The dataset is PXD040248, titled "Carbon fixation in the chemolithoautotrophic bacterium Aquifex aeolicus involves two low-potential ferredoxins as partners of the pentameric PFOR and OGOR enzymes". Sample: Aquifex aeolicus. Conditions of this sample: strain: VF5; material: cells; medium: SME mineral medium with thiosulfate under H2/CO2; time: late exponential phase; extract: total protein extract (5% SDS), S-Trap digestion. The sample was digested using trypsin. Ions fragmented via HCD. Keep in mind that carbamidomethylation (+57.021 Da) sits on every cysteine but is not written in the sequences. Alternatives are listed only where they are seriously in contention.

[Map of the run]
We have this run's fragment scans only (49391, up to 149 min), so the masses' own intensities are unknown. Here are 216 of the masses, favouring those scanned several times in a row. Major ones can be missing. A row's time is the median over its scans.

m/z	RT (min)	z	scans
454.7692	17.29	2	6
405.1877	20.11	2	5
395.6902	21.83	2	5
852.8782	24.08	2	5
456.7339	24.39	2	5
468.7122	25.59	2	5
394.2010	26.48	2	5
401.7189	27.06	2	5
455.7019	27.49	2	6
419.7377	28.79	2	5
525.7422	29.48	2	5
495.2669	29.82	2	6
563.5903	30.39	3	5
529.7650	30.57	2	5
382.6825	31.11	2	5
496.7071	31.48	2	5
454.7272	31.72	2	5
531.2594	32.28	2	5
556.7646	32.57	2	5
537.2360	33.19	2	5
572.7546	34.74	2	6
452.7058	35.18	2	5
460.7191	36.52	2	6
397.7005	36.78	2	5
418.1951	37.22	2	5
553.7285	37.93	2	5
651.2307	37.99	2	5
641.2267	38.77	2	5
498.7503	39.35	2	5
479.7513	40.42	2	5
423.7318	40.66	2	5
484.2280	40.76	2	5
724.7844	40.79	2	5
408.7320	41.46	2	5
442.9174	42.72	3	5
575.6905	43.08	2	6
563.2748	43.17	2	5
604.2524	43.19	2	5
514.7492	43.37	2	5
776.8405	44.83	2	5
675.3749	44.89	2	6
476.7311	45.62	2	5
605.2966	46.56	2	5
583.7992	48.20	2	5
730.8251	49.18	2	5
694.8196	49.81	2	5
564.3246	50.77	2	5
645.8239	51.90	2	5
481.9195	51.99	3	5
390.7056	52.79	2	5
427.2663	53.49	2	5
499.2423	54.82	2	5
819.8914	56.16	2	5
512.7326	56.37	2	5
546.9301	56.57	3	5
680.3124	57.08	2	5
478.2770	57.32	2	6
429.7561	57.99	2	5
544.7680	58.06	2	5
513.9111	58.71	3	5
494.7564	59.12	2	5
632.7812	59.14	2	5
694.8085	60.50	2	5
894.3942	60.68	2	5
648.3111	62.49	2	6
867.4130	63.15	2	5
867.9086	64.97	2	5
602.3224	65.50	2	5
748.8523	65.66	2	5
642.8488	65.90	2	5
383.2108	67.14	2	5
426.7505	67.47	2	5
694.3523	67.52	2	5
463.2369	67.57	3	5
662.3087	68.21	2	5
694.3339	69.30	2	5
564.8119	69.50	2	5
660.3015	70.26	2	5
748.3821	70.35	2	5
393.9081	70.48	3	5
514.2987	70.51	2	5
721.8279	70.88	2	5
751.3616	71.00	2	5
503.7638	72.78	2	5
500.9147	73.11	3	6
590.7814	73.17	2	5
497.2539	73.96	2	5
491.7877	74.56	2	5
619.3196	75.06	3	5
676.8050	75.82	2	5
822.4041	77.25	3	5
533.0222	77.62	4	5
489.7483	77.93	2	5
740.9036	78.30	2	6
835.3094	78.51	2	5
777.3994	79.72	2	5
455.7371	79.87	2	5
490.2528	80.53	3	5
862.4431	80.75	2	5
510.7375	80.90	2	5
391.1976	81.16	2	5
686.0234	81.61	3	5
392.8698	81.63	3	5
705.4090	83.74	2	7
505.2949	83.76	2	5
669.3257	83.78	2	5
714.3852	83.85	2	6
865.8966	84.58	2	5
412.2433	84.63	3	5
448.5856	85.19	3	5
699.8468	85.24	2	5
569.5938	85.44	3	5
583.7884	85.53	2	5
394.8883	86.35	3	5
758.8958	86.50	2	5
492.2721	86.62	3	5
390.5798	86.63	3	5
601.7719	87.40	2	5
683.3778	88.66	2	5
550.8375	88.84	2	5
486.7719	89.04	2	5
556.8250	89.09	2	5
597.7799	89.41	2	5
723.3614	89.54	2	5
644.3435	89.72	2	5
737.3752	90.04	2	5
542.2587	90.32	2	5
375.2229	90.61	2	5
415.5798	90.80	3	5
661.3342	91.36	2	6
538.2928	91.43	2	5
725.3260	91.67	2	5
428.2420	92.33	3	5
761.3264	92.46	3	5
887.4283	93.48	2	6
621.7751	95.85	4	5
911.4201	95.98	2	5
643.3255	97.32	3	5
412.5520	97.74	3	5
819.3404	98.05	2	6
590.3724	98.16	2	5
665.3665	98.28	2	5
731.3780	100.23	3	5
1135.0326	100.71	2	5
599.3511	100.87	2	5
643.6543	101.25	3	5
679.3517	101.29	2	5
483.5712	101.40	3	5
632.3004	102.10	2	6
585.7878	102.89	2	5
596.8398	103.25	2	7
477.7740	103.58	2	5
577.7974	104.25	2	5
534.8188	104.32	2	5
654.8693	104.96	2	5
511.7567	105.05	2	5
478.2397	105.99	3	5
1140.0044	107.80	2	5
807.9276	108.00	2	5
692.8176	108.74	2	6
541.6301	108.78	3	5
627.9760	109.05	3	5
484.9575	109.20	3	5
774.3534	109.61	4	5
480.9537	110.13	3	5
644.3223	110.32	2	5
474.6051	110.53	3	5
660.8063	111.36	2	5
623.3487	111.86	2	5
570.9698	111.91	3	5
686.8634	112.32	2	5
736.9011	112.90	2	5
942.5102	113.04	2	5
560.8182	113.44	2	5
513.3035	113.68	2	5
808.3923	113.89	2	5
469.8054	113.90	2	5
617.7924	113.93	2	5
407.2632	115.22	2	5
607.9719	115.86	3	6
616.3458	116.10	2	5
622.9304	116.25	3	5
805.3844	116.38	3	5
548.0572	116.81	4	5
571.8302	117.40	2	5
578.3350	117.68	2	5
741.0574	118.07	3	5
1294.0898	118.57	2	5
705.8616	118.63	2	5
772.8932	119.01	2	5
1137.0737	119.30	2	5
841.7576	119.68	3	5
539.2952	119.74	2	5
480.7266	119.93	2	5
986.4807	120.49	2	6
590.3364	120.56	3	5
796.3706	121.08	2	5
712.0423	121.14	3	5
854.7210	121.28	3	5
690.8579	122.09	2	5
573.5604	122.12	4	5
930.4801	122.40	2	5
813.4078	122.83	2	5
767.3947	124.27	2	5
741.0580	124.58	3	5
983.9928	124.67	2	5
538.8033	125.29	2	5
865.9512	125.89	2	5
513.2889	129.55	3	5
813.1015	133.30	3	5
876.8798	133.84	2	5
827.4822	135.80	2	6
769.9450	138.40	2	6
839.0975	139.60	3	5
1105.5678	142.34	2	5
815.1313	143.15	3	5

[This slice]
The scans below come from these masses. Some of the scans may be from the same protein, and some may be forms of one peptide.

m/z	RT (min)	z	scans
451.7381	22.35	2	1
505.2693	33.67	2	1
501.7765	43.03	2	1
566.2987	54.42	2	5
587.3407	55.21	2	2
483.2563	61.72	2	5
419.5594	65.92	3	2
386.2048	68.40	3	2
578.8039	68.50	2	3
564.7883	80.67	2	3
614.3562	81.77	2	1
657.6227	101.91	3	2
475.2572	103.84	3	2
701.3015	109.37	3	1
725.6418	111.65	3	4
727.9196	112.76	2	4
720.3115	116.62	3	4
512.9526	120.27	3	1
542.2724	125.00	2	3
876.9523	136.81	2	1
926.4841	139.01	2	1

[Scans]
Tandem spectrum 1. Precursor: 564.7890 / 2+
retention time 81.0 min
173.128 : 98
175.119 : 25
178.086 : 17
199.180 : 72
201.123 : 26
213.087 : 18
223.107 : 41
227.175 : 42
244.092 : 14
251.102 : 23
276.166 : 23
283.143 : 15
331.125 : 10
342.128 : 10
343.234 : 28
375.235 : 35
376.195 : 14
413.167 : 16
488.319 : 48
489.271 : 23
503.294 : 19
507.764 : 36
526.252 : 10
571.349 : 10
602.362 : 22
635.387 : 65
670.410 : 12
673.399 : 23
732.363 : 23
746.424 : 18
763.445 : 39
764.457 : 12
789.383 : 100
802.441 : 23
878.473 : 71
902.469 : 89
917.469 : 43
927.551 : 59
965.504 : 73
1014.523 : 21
Ranked matches:
1. YSDQFIVTR, probability 99%
Protein: Large ribosomal subunit protein uL2 (rplB, O66434)
Ions assigned:
y1: 175.119
a2: 223.107
b2: 251.102
y2: 276.166
internal SDQ: 331.125
y3: 375.235
y4: 488.319
y5: 635.387
y6-NH3: 746.424
y6: 763.445
y7: 878.473
y8: 965.504

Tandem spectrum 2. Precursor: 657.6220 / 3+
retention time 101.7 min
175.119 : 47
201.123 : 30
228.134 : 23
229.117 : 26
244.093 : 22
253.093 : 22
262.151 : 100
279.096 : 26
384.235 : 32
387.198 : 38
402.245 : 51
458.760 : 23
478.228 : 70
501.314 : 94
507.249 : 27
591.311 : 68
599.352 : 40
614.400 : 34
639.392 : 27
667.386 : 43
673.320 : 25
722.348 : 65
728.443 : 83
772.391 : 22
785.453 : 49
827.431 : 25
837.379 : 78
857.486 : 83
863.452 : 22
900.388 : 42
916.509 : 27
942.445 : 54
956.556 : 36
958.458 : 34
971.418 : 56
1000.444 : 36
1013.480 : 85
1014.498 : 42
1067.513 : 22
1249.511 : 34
Ranked matches:
1. IEHGNYEGAYDMLTDSR, probability 99%
Protein: Uncharacterized protein aq_2175 (aq_2175, O67924)
Ions assigned:
y1: 175.119
y2: 262.151
y4: 478.228
y5: 591.311
y6: 722.348
y7: 837.379
b8: 900.388
b9: 971.418
y8: 1000.444
b11: 1249.511

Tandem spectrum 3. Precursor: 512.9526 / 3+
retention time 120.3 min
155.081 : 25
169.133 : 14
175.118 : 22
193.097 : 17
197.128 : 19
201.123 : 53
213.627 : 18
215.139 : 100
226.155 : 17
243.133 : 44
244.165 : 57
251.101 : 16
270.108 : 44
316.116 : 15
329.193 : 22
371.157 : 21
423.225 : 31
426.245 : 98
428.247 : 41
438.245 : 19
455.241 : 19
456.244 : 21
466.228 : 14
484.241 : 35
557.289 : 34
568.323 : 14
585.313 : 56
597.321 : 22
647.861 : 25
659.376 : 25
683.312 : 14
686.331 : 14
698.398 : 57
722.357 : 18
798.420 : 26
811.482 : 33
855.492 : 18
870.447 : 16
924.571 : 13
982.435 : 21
Ranked matches:
1. IEPGDTLILFGHPK, probability 99%
Protein: Potassium channel protein (aq_303, O66650)
Ions assigned:
a2: 215.139
y2-H2O: 226.155
b2: 243.133
y2: 244.165
internal PGD: 270.108
internal PGDT: 371.157
y4: 438.245
internal LFGH: 455.241
internal PGDTL: 484.241
y5: 585.313
internal PGDTLI: 597.321
y12²⁺: 647.861
y6: 698.398
y7: 811.482
y8: 924.571
Further peaks fit a co-eluting peptide: APMPPIDMEMPPGR (3+, m/z 513.58): y1 175.118, y3 329.193, y4 426.245, y5 557.289, y6 686.331, b7 722.357, b9 982.435

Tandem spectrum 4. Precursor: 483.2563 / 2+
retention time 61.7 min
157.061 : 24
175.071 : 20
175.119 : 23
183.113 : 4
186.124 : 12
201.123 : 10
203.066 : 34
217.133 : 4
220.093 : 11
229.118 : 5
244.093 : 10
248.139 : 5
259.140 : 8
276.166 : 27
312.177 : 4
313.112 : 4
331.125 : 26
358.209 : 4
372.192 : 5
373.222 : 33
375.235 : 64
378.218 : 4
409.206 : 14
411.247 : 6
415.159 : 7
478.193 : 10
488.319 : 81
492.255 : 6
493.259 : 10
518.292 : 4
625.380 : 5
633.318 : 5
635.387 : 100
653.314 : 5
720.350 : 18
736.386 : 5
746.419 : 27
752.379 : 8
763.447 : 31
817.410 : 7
Relative to scan 1, this peptide measures about 163.07 Da lighter. The peaks in common include that scan's y1, y2, y3, y4, y5 and y6.
Ranked matches:
1. SDQFIVTR, probability 99%
Protein: Large ribosomal subunit protein uL2 (rplB, O66434)
Ions assigned:
a2: 175.071
y1: 175.119
internal VT-H2O: 183.113
internal VT: 201.123
b2: 203.066
internal DQ: 244.093
y2-NH3: 259.140
y2: 276.166
b3-H2O: 313.112
b3: 331.125
y3-NH3: 358.209
y6-H2O²⁺: 373.222
y3: 375.235
b4: 478.193
y4: 488.319
y5: 635.387
y6-NH3: 746.419
y6: 763.447

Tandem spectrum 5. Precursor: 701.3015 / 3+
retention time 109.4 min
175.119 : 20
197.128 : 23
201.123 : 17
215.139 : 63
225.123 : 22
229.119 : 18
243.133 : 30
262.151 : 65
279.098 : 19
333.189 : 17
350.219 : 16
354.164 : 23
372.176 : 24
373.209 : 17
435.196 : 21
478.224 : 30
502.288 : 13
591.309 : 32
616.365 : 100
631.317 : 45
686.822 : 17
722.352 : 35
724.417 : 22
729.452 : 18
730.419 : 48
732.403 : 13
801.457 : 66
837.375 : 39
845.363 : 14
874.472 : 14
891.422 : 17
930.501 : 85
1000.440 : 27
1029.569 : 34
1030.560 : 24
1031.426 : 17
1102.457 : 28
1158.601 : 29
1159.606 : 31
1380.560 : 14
Against scan 2, the neutral mass is about 131.04 Da heavier. The peaks in common include that scan's y1, y2, y4, y5, y6, y7 and y8. Moved by the same mass: scan 2's b8 to 1031.426 (b9 here), b9 to 1102.457 (b10 here), b11 to 1380.560 (b12 here).
Ranked matches:
1. MIEHGNYEGAYDMLTDSR, probability 99%
Protein: Uncharacterized protein aq_2175 (aq_2175, O67924)
Ions assigned:
y1: 175.119
y2: 262.151
y4: 478.224
y5: 591.309
y6: 722.352
y7: 837.375
b7: 845.363
y8: 1000.440
b9: 1031.426
b10: 1102.457
b12: 1380.560

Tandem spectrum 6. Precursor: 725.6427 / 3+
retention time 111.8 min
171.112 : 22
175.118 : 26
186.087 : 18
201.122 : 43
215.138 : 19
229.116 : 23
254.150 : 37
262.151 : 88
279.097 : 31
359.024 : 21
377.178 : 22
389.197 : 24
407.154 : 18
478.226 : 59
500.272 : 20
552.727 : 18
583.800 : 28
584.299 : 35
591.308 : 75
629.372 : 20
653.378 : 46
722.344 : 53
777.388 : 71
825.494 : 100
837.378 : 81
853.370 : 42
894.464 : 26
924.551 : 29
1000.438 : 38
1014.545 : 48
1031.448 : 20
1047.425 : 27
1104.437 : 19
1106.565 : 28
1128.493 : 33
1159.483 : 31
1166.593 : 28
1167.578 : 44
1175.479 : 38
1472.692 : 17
Relative to scan 5, this peptide measures about 73.02 Da heavier. The peaks in common include scan 5's y1, y2, y4, y5, y6, y7 and y8. Shifted by that mass: scan 5's b9 to 1104.437 (b10 here), b10 to 1175.479 (b11 here).
Ranked matches:
1. GM(+15.99)IEHGNYEGAYDMLTDSR, probability 98%
Protein: Uncharacterized protein aq_2175 (aq_2175, O67924)
Ions assigned:
y1: 175.118
b3-CH4SO: 254.150
y2: 262.151
y3: 377.178
internal NYE: 407.154
y4: 478.226
b10²⁺: 552.727
y5: 591.308
y6: 722.344
y7: 837.378
y8: 1000.438
b9: 1047.425
b10: 1104.437
y10: 1128.493
b11: 1175.479

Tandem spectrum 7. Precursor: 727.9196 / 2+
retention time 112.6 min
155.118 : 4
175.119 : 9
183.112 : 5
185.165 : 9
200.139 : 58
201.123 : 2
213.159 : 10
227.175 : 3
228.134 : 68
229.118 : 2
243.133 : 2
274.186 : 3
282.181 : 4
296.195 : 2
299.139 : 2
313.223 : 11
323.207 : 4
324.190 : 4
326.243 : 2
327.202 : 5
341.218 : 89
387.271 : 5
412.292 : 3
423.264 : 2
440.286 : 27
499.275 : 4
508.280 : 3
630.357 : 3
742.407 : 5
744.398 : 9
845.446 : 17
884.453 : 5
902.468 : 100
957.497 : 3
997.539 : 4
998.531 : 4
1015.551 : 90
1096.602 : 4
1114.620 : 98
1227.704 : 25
Ranked matches:
1. NLIVIGTNNEIVR, probability 99%
Protein: Uncharacterized protein aq_2175 (aq_2175, O67924)
Ions assigned:
y1: 175.119
internal IV-CO: 185.165
a2: 200.139
internal IV: 213.159
internal LI: 227.175
b2: 228.134
internal EI: 243.133
y2: 274.186
a3: 313.223
b3-H2O: 323.207
b3-NH3: 324.190
internal LIV: 326.243
b3: 341.218
y3: 387.271
a4: 412.292
b4-NH3: 423.264
b4: 440.286
y9-H2O²⁺: 499.275
y9²⁺: 508.280
y5: 630.357
y6: 744.398
y7: 845.446
y8-H2O: 884.453
y8: 902.468
y9-H2O: 997.539
y9-NH3: 998.531
y9: 1015.551
y10-H2O: 1096.602
y10: 1114.620
y11: 1227.704

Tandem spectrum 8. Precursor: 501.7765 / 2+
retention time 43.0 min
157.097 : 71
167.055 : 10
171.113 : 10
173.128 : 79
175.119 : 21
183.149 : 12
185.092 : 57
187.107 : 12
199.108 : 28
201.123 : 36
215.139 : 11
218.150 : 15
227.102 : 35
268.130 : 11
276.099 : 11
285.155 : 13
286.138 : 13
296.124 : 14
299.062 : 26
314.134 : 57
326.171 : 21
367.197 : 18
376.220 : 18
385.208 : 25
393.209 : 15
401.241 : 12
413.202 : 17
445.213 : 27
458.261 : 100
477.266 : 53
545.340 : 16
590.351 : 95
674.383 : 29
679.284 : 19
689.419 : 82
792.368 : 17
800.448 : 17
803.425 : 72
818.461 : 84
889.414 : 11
Ranked matches:
1. SPEVLTSAAK, probability 99%
Protein: Uncharacterized protein aq_2175 (aq_2175, O67924)
Ions assigned:
a2: 157.097
b2: 185.092
internal PE-CO: 199.108
y2-NH3: 201.123
internal LT: 215.139
y2: 218.150
internal PE: 227.102
a3: 286.138
b3-H2O: 296.124
b3: 314.134
internal PEV: 326.171
y4: 376.220
a4: 385.208
internal VLTS: 401.241
b4: 413.202
y9²⁺: 458.261
y5: 477.266
y6: 590.351
y7: 689.419
y8-H2O: 800.448
y8: 818.461

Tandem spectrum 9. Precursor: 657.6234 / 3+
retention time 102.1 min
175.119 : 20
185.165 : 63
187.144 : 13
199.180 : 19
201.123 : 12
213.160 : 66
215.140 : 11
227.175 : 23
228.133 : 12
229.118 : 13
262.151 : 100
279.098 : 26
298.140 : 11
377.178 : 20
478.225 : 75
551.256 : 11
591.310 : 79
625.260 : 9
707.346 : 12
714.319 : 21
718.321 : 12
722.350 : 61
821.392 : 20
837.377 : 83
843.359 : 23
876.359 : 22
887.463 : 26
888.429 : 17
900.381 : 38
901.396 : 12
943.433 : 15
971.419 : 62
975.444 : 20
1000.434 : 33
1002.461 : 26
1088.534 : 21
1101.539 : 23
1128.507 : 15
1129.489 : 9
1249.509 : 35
Same precursor as scan 2 and at about the same time. Recurring here: scan 2's b11, y1, y2, y4, y5, y6, y7 and y8.
Ranked matches:
1. IEHGNYEGAYDMLTDSR, probability 99%
Protein: Uncharacterized protein aq_2175 (aq_2175, O67924)
Ions assigned:
y1: 175.119
a2: 215.140
y2: 262.151
internal YD: 279.098
y3: 377.178
y4: 478.225
b5: 551.256
y5: 591.310
b11²⁺: 625.260
b6: 714.319
y6: 722.350
y7: 837.377
b7: 843.359
b8: 900.381
b9: 971.419
y8: 1000.434
y10: 1128.507
b11: 1249.509

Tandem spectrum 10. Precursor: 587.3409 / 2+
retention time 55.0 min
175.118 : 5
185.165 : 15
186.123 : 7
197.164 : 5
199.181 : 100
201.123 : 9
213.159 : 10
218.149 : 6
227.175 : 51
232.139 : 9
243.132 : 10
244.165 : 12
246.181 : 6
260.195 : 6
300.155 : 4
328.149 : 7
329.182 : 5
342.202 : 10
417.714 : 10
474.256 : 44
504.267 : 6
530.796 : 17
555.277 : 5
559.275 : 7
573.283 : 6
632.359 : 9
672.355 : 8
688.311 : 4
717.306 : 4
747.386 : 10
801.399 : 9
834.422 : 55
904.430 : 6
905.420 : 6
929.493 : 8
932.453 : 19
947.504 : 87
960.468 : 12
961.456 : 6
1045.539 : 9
Ranked matches:
1. LIISDKEVEK, probability 99%
Protein: Uncharacterized protein aq_2175 (aq_2175, O67924)
Ions assigned:
a2: 199.181
internal IS: 201.123
b2: 227.175
y7²⁺: 417.714
y8²⁺: 474.256
y4: 504.267
y9²⁺: 530.796
y5: 632.359
y6: 747.386
y7: 834.422
y8-H2O: 929.493
y8: 947.504

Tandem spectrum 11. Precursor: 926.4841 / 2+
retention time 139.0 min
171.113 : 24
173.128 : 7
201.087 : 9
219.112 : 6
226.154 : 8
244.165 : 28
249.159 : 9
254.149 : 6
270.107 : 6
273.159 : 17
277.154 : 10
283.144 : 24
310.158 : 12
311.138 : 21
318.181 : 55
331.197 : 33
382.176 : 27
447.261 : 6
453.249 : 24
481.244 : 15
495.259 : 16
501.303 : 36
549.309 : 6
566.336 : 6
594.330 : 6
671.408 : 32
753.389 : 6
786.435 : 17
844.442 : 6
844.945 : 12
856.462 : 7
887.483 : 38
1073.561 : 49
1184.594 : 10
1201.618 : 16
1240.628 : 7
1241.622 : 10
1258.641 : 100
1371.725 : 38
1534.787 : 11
Ranked matches:
1. VAFYLGQWTDGIGLSPK, probability 99%
Protein: Uncharacterized protein aq_2175 (aq_2175, O67924)
Ions assigned:
b2: 171.113
internal AF: 219.112
y2-H2O: 226.154
y2: 244.165
internal YL-CO: 249.159
internal YL: 277.154
internal FY-CO: 283.144
internal FY: 311.138
b3: 318.181
y3: 331.197
internal AFY: 382.176
a4: 453.249
b4: 481.244
internal AFYL: 495.259
y5: 501.303
a5: 566.336
b5: 594.330
y7: 671.408
y8: 786.435
y9: 887.483
y10: 1073.561
y11-NH3: 1184.594
y11: 1201.618
y12-H2O: 1240.628
y12-NH3: 1241.622
y12: 1258.641
y13: 1371.725
y14: 1534.787

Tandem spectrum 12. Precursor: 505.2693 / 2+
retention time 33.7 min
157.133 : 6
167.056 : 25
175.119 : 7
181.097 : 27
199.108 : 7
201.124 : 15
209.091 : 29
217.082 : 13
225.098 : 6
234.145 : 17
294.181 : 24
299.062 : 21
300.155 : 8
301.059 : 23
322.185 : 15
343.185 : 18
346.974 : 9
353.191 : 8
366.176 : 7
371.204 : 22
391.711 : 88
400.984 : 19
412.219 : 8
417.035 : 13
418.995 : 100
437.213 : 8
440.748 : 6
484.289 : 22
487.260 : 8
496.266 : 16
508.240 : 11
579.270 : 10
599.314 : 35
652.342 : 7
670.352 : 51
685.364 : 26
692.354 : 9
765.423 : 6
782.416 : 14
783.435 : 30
Ranked matches:
1. EPLADIHSK, probability 99%
Protein: Uncharacterized protein aq_2175 (aq_2175, O67924)
Ions assigned:
a2: 199.108
b2-H2O: 209.091
y2: 234.145
internal LAD: 300.155
y3-H2O: 353.191
internal DIH: 366.176
y3: 371.204
internal ADIH: 437.213
y8²⁺: 440.748
y4: 484.289
precursor-H2O²⁺: 496.266
b5-H2O: 508.240
y5: 599.314
y6-H2O: 652.342
y6: 670.352
y7-H2O: 765.423
y7: 783.435

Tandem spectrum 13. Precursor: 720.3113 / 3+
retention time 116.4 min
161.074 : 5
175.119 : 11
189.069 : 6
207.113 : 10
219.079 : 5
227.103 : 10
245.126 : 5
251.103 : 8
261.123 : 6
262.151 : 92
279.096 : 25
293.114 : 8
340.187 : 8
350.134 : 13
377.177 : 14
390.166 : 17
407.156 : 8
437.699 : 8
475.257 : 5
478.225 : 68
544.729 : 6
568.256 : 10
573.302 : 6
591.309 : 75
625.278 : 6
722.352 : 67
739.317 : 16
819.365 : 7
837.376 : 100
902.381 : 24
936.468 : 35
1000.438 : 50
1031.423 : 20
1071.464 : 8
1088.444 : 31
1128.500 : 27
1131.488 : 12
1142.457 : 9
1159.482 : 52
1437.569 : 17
Compared with scan 6, the neutral mass is about 15.99 Da lighter. Shared peaks include scan 6's y2, y3, y4, y5, y6, y7, y8 and y10. Moved by the same mass, divided by the ion's charge: that scan's b9 to 1031.423, b10 to 1088.444, b10²⁺ to 544.729, b11 to 1159.482.
Ranked matches:
1. GMIEHGNYEGAYDMLTDSR, probability 99%
Protein: Uncharacterized protein aq_2175 (aq_2175, O67924)
Ions assigned:
a2: 161.074
y1: 175.119
b2: 189.069
y2-NH3: 245.126
internal YD-CO: 251.103
y2: 262.151
internal YD: 279.096
internal YE: 293.114
internal YEG: 350.134
y3: 377.177
internal NYE: 407.156
y4: 478.225
b10²⁺: 544.729
b5: 568.256
y5-H2O: 573.302
y5: 591.309
b6: 625.278
y6: 722.352
b7: 739.317
y7-H2O: 819.365
y7: 837.376
b8: 902.381
y8: 1000.438
b9: 1031.423
b10: 1088.444
y10: 1128.500
a11: 1131.488
b11-NH3: 1142.457
b11: 1159.482
b13: 1437.569

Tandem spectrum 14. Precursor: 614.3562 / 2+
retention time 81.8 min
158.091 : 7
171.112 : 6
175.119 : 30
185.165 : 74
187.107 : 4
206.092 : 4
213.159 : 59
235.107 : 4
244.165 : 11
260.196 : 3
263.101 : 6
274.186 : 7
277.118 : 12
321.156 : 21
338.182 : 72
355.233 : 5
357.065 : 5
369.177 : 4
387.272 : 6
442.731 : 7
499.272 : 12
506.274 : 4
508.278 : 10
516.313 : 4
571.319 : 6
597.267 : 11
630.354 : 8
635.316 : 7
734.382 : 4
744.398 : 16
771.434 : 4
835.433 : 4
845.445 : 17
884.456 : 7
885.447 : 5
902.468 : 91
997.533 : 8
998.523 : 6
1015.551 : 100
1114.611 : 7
Relative to scan 7, this peptide measures about 227.13 Da lighter. The peaks in common include that scan's y3, y5, y6, y7, y8, y9, y9²⁺ and y10. Shifted by that mass: scan 7's b4 to 213.159 (b2 here).
Ranked matches:
1. IVIGTNNEIVR, probability 99%
Protein: Uncharacterized protein aq_2175 (aq_2175, O67924)
Ions assigned:
y1-NH3: 158.091
internal IG: 171.112
y1: 175.119
a2: 185.165
b2: 213.159
y2: 274.186
y3: 387.272
y8-H2O²⁺: 442.731
y9-H2O²⁺: 499.272
y9²⁺: 508.278
y4: 516.313
y5: 630.354
y6: 744.398
y7: 845.445
y8-H2O: 884.456
y8-NH3: 885.447
y8: 902.468
y9-H2O: 997.533
y9-NH3: 998.523
y9: 1015.551
y10: 1114.611

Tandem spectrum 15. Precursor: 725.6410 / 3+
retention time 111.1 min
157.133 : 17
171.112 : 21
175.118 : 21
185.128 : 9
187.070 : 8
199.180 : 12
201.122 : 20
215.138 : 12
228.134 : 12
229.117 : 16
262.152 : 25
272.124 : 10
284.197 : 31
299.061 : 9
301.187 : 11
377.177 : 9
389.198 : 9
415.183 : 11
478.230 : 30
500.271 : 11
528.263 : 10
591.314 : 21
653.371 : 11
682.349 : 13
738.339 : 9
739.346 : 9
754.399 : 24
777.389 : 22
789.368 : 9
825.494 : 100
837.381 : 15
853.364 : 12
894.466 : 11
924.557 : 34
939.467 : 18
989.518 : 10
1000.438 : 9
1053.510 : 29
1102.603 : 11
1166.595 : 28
The same precursor as scan 6. The peaks in common include that scan's y1, y2, y3, y4, y5, y7 and y8.
Ranked matches:
1. GM(+15.99)IEHGNYEGAYDMLTDSR, probability 60%
2. GMIEHGNYEGAYDM(+15.99)LTDSR, probability 30%
Localization is not certain.
Protein: Uncharacterized protein aq_2175 (aq_2175, O67924)
Ions assigned, taking the likeliest candidate:
y1: 175.118
y2: 262.152
y3: 377.177
y4: 478.230
y5: 591.314
y7: 837.381
y8: 1000.438

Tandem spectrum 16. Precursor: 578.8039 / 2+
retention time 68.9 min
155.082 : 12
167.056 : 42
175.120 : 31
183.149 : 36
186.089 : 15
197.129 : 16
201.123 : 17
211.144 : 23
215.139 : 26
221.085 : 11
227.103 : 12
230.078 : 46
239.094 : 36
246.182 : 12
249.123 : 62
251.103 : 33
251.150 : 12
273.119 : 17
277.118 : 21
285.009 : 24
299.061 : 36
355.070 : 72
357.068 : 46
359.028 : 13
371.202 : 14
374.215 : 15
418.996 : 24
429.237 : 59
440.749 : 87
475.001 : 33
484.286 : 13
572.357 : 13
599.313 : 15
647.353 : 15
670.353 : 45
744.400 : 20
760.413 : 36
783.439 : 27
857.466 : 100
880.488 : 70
Relative to scan 12, the neutral mass is about 147.07 Da heavier. Recurring here: scan 12's y3, y4, y5, y6, y7 and y8²⁺.
Ranked matches:
1. FEPLADIHSK, probability 99%
Protein: Uncharacterized protein aq_2175 (aq_2175, O67924)
Ions assigned:
a2: 249.123
b2: 277.118
y3: 371.202
y8²⁺: 440.749
y4: 484.286
y5: 599.313
internal PLADIH: 647.353
y6: 670.353
y7: 783.439
y8: 880.488

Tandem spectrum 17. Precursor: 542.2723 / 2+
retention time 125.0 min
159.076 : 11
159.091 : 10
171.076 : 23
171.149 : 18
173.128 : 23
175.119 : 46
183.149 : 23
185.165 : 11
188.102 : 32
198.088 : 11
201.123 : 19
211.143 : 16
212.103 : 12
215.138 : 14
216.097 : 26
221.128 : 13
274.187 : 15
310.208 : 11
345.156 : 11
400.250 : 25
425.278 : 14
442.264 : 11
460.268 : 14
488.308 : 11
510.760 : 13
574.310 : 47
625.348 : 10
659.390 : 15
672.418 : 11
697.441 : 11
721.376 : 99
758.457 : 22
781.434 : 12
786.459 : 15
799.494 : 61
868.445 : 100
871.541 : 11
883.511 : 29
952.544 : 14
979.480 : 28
Ranked matches:
1. NTFFNWVR, probability 99%
Protein: Uncharacterized protein aq_2175 (aq_2175, O67924)
Ions assigned:
immonium W: 159.091
y1: 175.119
a2: 188.102
b2-H2O: 198.088
b2: 216.097
y2: 274.187
b3-H2O: 345.156
y3: 460.268
y4: 574.310
y5: 721.376
y6: 868.445

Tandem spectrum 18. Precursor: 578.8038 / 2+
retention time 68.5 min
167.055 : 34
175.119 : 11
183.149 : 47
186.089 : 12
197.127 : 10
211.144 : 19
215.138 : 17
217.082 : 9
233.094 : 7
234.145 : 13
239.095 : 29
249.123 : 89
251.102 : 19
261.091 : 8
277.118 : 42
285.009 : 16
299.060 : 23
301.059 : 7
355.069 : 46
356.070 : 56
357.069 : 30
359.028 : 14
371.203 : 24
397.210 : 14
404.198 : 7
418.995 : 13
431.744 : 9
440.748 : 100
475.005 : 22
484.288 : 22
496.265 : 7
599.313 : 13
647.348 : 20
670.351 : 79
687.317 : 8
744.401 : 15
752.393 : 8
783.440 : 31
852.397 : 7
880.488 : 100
Same precursor as scan 16 and at about the same time. Shared peaks include that scan's b2, y3, y4, y5, y6, y7, y8 and y8²⁺.
Ranked matches:
1. FEPLADIHSK, probability 99%
Protein: Uncharacterized protein aq_2175 (aq_2175, O67924)
Ions assigned:
internal PL-CO: 183.149
internal PL: 211.144
y2: 234.145
a2: 249.123
b2: 277.118
y3: 371.203
internal PLAD: 397.210
y8-H2O²⁺: 431.744
y8²⁺: 440.748
y4: 484.288
y9-H2O²⁺: 496.265
y5: 599.313
internal PLADIH: 647.348
y6: 670.351
y7: 783.440
y8: 880.488

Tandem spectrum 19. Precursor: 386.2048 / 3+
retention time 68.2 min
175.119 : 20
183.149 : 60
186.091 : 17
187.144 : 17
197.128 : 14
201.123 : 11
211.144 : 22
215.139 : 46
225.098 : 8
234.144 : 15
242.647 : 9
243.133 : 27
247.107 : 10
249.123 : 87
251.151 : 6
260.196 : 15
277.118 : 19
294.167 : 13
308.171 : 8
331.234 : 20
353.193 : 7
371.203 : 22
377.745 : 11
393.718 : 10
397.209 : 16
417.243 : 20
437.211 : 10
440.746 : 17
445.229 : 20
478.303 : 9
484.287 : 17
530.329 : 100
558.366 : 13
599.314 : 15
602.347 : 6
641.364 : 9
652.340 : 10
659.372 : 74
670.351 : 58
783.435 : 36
The same neutral mass as scan 18, at another charge and at about the same time. Shared peaks include that scan's b2, y2, y3, y4, y5, y6, y7 and y8²⁺.
Ranked matches:
1. FEPLADIHSK, probability 99%
Protein: Uncharacterized protein aq_2175 (aq_2175, O67924)
Ions assigned:
y2: 234.144
y4²⁺: 242.647
a2: 249.123
b2: 277.118
y8³⁺: 294.167
y3-H2O: 353.193
y3: 371.203
internal PLAD: 397.209
internal ADIH: 437.211
y8²⁺: 440.746
y4: 484.287
y5: 599.314
y6-H2O: 652.340
y6: 670.351
y7: 783.435

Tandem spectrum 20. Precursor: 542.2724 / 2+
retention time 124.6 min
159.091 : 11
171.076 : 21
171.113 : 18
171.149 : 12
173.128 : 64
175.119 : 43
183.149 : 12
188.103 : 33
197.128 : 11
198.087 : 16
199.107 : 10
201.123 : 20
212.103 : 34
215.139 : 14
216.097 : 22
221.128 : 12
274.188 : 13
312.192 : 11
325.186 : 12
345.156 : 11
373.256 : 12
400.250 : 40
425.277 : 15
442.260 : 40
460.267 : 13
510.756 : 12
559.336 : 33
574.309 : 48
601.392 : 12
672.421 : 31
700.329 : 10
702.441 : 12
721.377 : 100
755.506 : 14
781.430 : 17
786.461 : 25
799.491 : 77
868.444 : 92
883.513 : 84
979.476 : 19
The same precursor as scan 17 and at about the same time. Recurring here: that scan's b2, y1, y2, y3, y4, y5 and y6.
Ranked matches:
1. NTFFNWVR, probability 99%
Protein: Uncharacterized protein aq_2175 (aq_2175, O67924)
Ions assigned:
immonium W: 159.091
y1: 175.119
a2: 188.103
b2-H2O: 198.087
b2: 216.097
y2: 274.188
b3-H2O: 345.156
y3: 460.267
y4: 574.309
y5: 721.377
y6: 868.444

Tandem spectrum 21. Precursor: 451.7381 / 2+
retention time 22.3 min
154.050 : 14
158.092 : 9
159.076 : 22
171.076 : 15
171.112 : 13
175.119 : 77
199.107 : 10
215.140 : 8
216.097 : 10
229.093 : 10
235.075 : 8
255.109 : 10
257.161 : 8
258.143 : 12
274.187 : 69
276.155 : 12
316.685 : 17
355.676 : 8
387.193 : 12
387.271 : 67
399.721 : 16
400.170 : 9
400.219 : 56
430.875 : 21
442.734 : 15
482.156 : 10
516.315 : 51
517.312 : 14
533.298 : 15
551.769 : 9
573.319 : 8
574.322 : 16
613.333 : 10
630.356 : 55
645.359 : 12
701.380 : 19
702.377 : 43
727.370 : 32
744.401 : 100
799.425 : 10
Relative to scan 14, this peptide measures about 325.24 Da lighter. The peaks in common include scan 14's y1, y2, y3, y4, y5 and y6.
Ranked matches:
1. GTNNEIVR, probability 99%
Protein: Uncharacterized protein aq_2175 (aq_2175, O67924)
Ions assigned:
y1-NH3: 158.092
b2: 159.076
y1: 175.119
internal TN: 216.097
internal NN: 229.093
b3-H2O: 255.109
y2-NH3: 257.161
y2: 274.187
y3: 387.271
precursor-H2O²⁺: 442.734
y4: 516.315
y5-NH3: 613.333
y5: 630.356
y6-NH3: 727.370
y6: 744.401

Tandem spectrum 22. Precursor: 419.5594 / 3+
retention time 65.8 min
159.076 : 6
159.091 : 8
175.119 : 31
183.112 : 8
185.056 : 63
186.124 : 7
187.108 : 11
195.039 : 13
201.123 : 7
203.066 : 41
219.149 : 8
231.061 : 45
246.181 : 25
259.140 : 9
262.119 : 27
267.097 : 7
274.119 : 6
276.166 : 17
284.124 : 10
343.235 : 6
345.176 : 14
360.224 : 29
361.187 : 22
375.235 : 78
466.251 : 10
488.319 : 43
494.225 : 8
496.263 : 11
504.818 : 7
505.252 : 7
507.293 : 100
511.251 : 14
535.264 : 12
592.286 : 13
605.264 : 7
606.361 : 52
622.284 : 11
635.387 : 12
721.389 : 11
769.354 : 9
Compared with scan 1, this peptide measures about 128.09 Da heavier. Recurring here: that scan's y1, y2, y3, y4 and y5.
Ranked matches:
1. KYSDQFIVTR, probability 99%
Protein: Large ribosomal subunit protein uL2 (rplB, O66434)
Ions assigned:
y1: 175.119
y2-NH3: 259.140
y2: 276.166
b3-H2O: 361.187
y3: 375.235
y4: 488.319
b4: 494.225
b5: 622.284
y5: 635.387
b6: 769.354
Further peaks fit a co-eluting peptide: DDVFNVK (2+, m/z 418.71): b2 231.061, y2 246.181, y3 360.224, y4 507.293, y5 606.361, y6 721.389

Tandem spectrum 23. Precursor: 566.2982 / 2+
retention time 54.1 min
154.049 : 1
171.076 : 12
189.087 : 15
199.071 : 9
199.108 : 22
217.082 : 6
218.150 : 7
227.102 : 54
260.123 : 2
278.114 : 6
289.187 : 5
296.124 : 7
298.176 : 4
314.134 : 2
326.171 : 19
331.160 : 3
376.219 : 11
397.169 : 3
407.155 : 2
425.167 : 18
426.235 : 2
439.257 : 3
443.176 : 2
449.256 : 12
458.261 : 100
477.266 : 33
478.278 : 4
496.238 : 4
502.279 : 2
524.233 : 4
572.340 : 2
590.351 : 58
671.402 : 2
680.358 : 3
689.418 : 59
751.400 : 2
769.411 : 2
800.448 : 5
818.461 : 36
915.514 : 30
Against scan 8, the neutral mass is about 129.04 Da heavier. Shared peaks include scan 8's y2, y4, y5, y6, y7, y8 and y9²⁺. Moved by the same mass: that scan's b2 to 314.134 (b3 here), b3 to 443.176 (b4 here).
Ranked matches:
1. ESPEVLTSAAK, probability 99%
Protein: Uncharacterized protein aq_2175 (aq_2175, O67924)
Ions assigned:
a2: 189.087
b2-H2O: 199.071
internal PE-CO: 199.108
b2: 217.082
y2: 218.150
internal PE: 227.102
internal TSA: 260.123
y3: 289.187
b3-H2O: 296.124
b3: 314.134
internal PEV: 326.171
internal TSAA: 331.160
y4: 376.219
b4-H2O: 425.167
internal PEVL: 439.257
b4: 443.176
y9-H2O²⁺: 449.256
y9²⁺: 458.261
y5: 477.266
b5-H2O: 524.233
y6-H2O: 572.340
y6: 590.351
y7-H2O: 671.402
y7: 689.418
y8-H2O: 800.448
y8: 818.461
y9: 915.514

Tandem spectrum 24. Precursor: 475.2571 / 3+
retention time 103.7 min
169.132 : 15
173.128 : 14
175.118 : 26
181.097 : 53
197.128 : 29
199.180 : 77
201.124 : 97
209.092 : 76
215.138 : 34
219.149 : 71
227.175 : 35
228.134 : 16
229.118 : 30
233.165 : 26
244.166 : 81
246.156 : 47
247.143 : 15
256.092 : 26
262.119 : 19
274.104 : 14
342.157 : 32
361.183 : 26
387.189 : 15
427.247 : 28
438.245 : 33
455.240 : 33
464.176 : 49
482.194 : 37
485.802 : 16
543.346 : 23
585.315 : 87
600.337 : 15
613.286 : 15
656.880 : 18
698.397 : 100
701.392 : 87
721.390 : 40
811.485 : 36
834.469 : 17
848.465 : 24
Against scan 3, the neutral mass is about 113.09 Da lighter. The peaks in common include that scan's y2, y4, y5, y6 and y7.
Ranked matches:
1. EPGDTLILFGHPK, probability 90%
Protein: Potassium channel protein (aq_303, O66650)
Ions assigned:
b2-H2O: 209.092
y2: 244.166
internal GDT-H2O: 256.092
internal GDT: 274.104
internal FGH: 342.157
internal GDTL: 387.189
y4: 438.245
internal LFGH: 455.240
b5-H2O: 482.194
y5: 585.315
b6: 613.286
y6: 698.397
y7: 811.485

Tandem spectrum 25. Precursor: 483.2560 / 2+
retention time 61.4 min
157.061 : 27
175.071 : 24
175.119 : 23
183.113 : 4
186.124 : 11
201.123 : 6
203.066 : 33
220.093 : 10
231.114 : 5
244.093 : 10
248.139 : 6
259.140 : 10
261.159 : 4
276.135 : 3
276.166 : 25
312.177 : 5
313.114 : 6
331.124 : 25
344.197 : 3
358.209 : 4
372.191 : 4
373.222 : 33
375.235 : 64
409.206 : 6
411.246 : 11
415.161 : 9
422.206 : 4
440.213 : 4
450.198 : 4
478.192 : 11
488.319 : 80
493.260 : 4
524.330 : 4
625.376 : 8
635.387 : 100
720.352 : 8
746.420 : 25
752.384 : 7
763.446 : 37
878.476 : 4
Same precursor as scan 4 and at about the same time. Recurring here: scan 4's b3, b4, y1, y2, y3, y4, y5 and y6.
Ranked matches:
1. SDQFIVTR, probability 99%
Protein: Large ribosomal subunit protein uL2 (rplB, O66434)
Ions assigned:
a2: 175.071
y1: 175.119
internal VT-H2O: 183.113
internal VT: 201.123
b2: 203.066
internal DQ: 244.093
internal QF-CO: 248.139
y2-NH3: 259.140
internal FI: 261.159
internal QF: 276.135
y2: 276.166
b3-H2O: 313.114
b3: 331.124
y3-NH3: 358.209
y6-H2O²⁺: 373.222
y3: 375.235
a4: 450.198
b4: 478.192
y4: 488.319
y5: 635.387
y6-NH3: 746.420
y6: 763.446
y7: 878.476

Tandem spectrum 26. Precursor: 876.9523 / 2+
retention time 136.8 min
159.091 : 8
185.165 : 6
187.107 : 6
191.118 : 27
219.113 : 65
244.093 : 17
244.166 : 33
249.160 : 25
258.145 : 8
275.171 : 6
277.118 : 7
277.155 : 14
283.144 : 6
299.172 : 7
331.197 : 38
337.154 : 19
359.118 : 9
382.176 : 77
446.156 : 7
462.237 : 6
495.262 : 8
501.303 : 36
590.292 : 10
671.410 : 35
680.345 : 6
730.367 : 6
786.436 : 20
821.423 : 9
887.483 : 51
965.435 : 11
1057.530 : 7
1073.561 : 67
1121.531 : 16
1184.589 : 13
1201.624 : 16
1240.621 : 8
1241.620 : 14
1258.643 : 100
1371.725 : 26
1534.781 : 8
Relative to scan 11, the neutral mass is about 99.06 Da lighter. Recurring here: that scan's y7, y8, y9, y10, y11, y12, y13 and y14. Moved by the same mass: that scan's b3 to 219.113 (b2 here), b4 to 382.176 (b3 here), b5 to 495.262 (b4 here).
Ranked matches:
1. AFYLGQWTDGIGLSPK, probability 99%
Protein: Uncharacterized protein aq_2175 (aq_2175, O67924)
Ions assigned:
immonium W: 159.091
a2: 191.118
b2: 219.113
y2: 244.166
internal YL-CO: 249.160
internal GLS: 258.145
internal YL: 277.155
internal LGQ: 299.172
y3: 331.197
b3: 382.176
internal YLGQ: 462.237
b4: 495.262
y5: 501.303
y7: 671.410
b6: 680.345
y8: 786.436
y9: 887.483
y10: 1073.561
y11-NH3: 1184.589
y11: 1201.624
y12-H2O: 1240.621
y12-NH3: 1241.620
y12: 1258.643
y13: 1371.725
y14: 1534.781

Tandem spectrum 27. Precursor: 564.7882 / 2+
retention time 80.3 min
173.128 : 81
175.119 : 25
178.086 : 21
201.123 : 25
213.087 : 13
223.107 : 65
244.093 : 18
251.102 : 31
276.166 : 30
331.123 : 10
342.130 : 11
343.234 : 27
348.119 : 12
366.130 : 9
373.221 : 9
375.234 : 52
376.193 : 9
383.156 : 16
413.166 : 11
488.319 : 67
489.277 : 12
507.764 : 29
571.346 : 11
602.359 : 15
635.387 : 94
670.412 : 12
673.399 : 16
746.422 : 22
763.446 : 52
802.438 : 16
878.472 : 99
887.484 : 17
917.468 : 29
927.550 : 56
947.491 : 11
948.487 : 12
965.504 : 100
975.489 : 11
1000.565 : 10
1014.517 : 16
The same precursor as scan 1. Recurring here: scan 1's y1, y2, y3, y4, y5, y6, y7 and y8.
Ranked matches:
1. YSDQFIVTR, probability 99%
Protein: Large ribosomal subunit protein uL2 (rplB, O66434)
Ions assigned:
internal VT-CO: 173.128
y1: 175.119
internal VT: 201.123
a2: 223.107
internal DQ: 244.093
b2: 251.102
y2: 276.166
internal SDQ: 331.123
b3-H2O: 348.119
b3: 366.130
y6-H2O²⁺: 373.221
y3: 375.234
y4: 488.319
y5: 635.387
y6-NH3: 746.422
y6: 763.446
y7: 878.472
y8-H2O: 947.491
y8-NH3: 948.487
y8: 965.504

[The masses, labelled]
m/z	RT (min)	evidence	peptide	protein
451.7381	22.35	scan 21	GTNNEIVR	aq_2175
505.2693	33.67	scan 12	EPLADIHSK	aq_2175
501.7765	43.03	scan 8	SPEVLTSAAK	aq_2175
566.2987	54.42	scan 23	ESPEVLTSAAK	aq_2175
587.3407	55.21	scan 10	LIISDKEVEK	aq_2175
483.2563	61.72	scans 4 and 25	SDQFIVTR	rplB
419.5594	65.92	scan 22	KYSDQFIVTR	rplB
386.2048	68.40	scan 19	FEPLADIHSK	aq_2175
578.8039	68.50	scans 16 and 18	FEPLADIHSK	aq_2175
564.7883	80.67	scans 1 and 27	YSDQFIVTR	rplB
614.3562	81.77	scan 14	IVIGTNNEIVR	aq_2175
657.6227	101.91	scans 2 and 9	IEHGNYEGAYDMLTDSR	aq_2175
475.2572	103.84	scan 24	EPGDTLILFGHPK	Potassium channel protein (O66650)
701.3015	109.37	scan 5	MIEHGNYEGAYDMLTDSR	aq_2175
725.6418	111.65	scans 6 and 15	GM(+15.99)IEHGNYEGAYDMLTDSR	aq_2175
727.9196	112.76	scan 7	NLIVIGTNNEIVR	aq_2175
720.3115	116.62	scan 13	GMIEHGNYEGAYDMLTDSR	aq_2175
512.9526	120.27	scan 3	IEPGDTLILFGHPK	Potassium channel protein (O66650)
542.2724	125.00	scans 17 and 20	NTFFNWVR	aq_2175
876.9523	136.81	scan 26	AFYLGQWTDGIGLSPK	aq_2175
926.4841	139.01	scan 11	VAFYLGQWTDGIGLSPK	aq_2175

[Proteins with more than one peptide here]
- Scans 1, 4, 22, 25 and 27: 3 peptides of Large ribosomal subunit protein uL2 (rplB, O66434). These scans cover residues 289-298 of its 304 residues.
- Scans 2, 5, 6, 7, 8, 9, 10, 11, 12, 13, 14, 15, 16, 17, 18, 19, 20, 21, 23 and 26: 14 peptides of Uncharacterized protein aq_2175 (aq_2175, O67924). These scans cover residues 61-88, 98-107, 112-124, 176-183, 186-204 and 280-289 of its 321 residues.
- Scans 3 and 24: 2 peptides of Potassium channel protein (aq_303, O66650). These scans cover residues 338-351 of its 368 residues.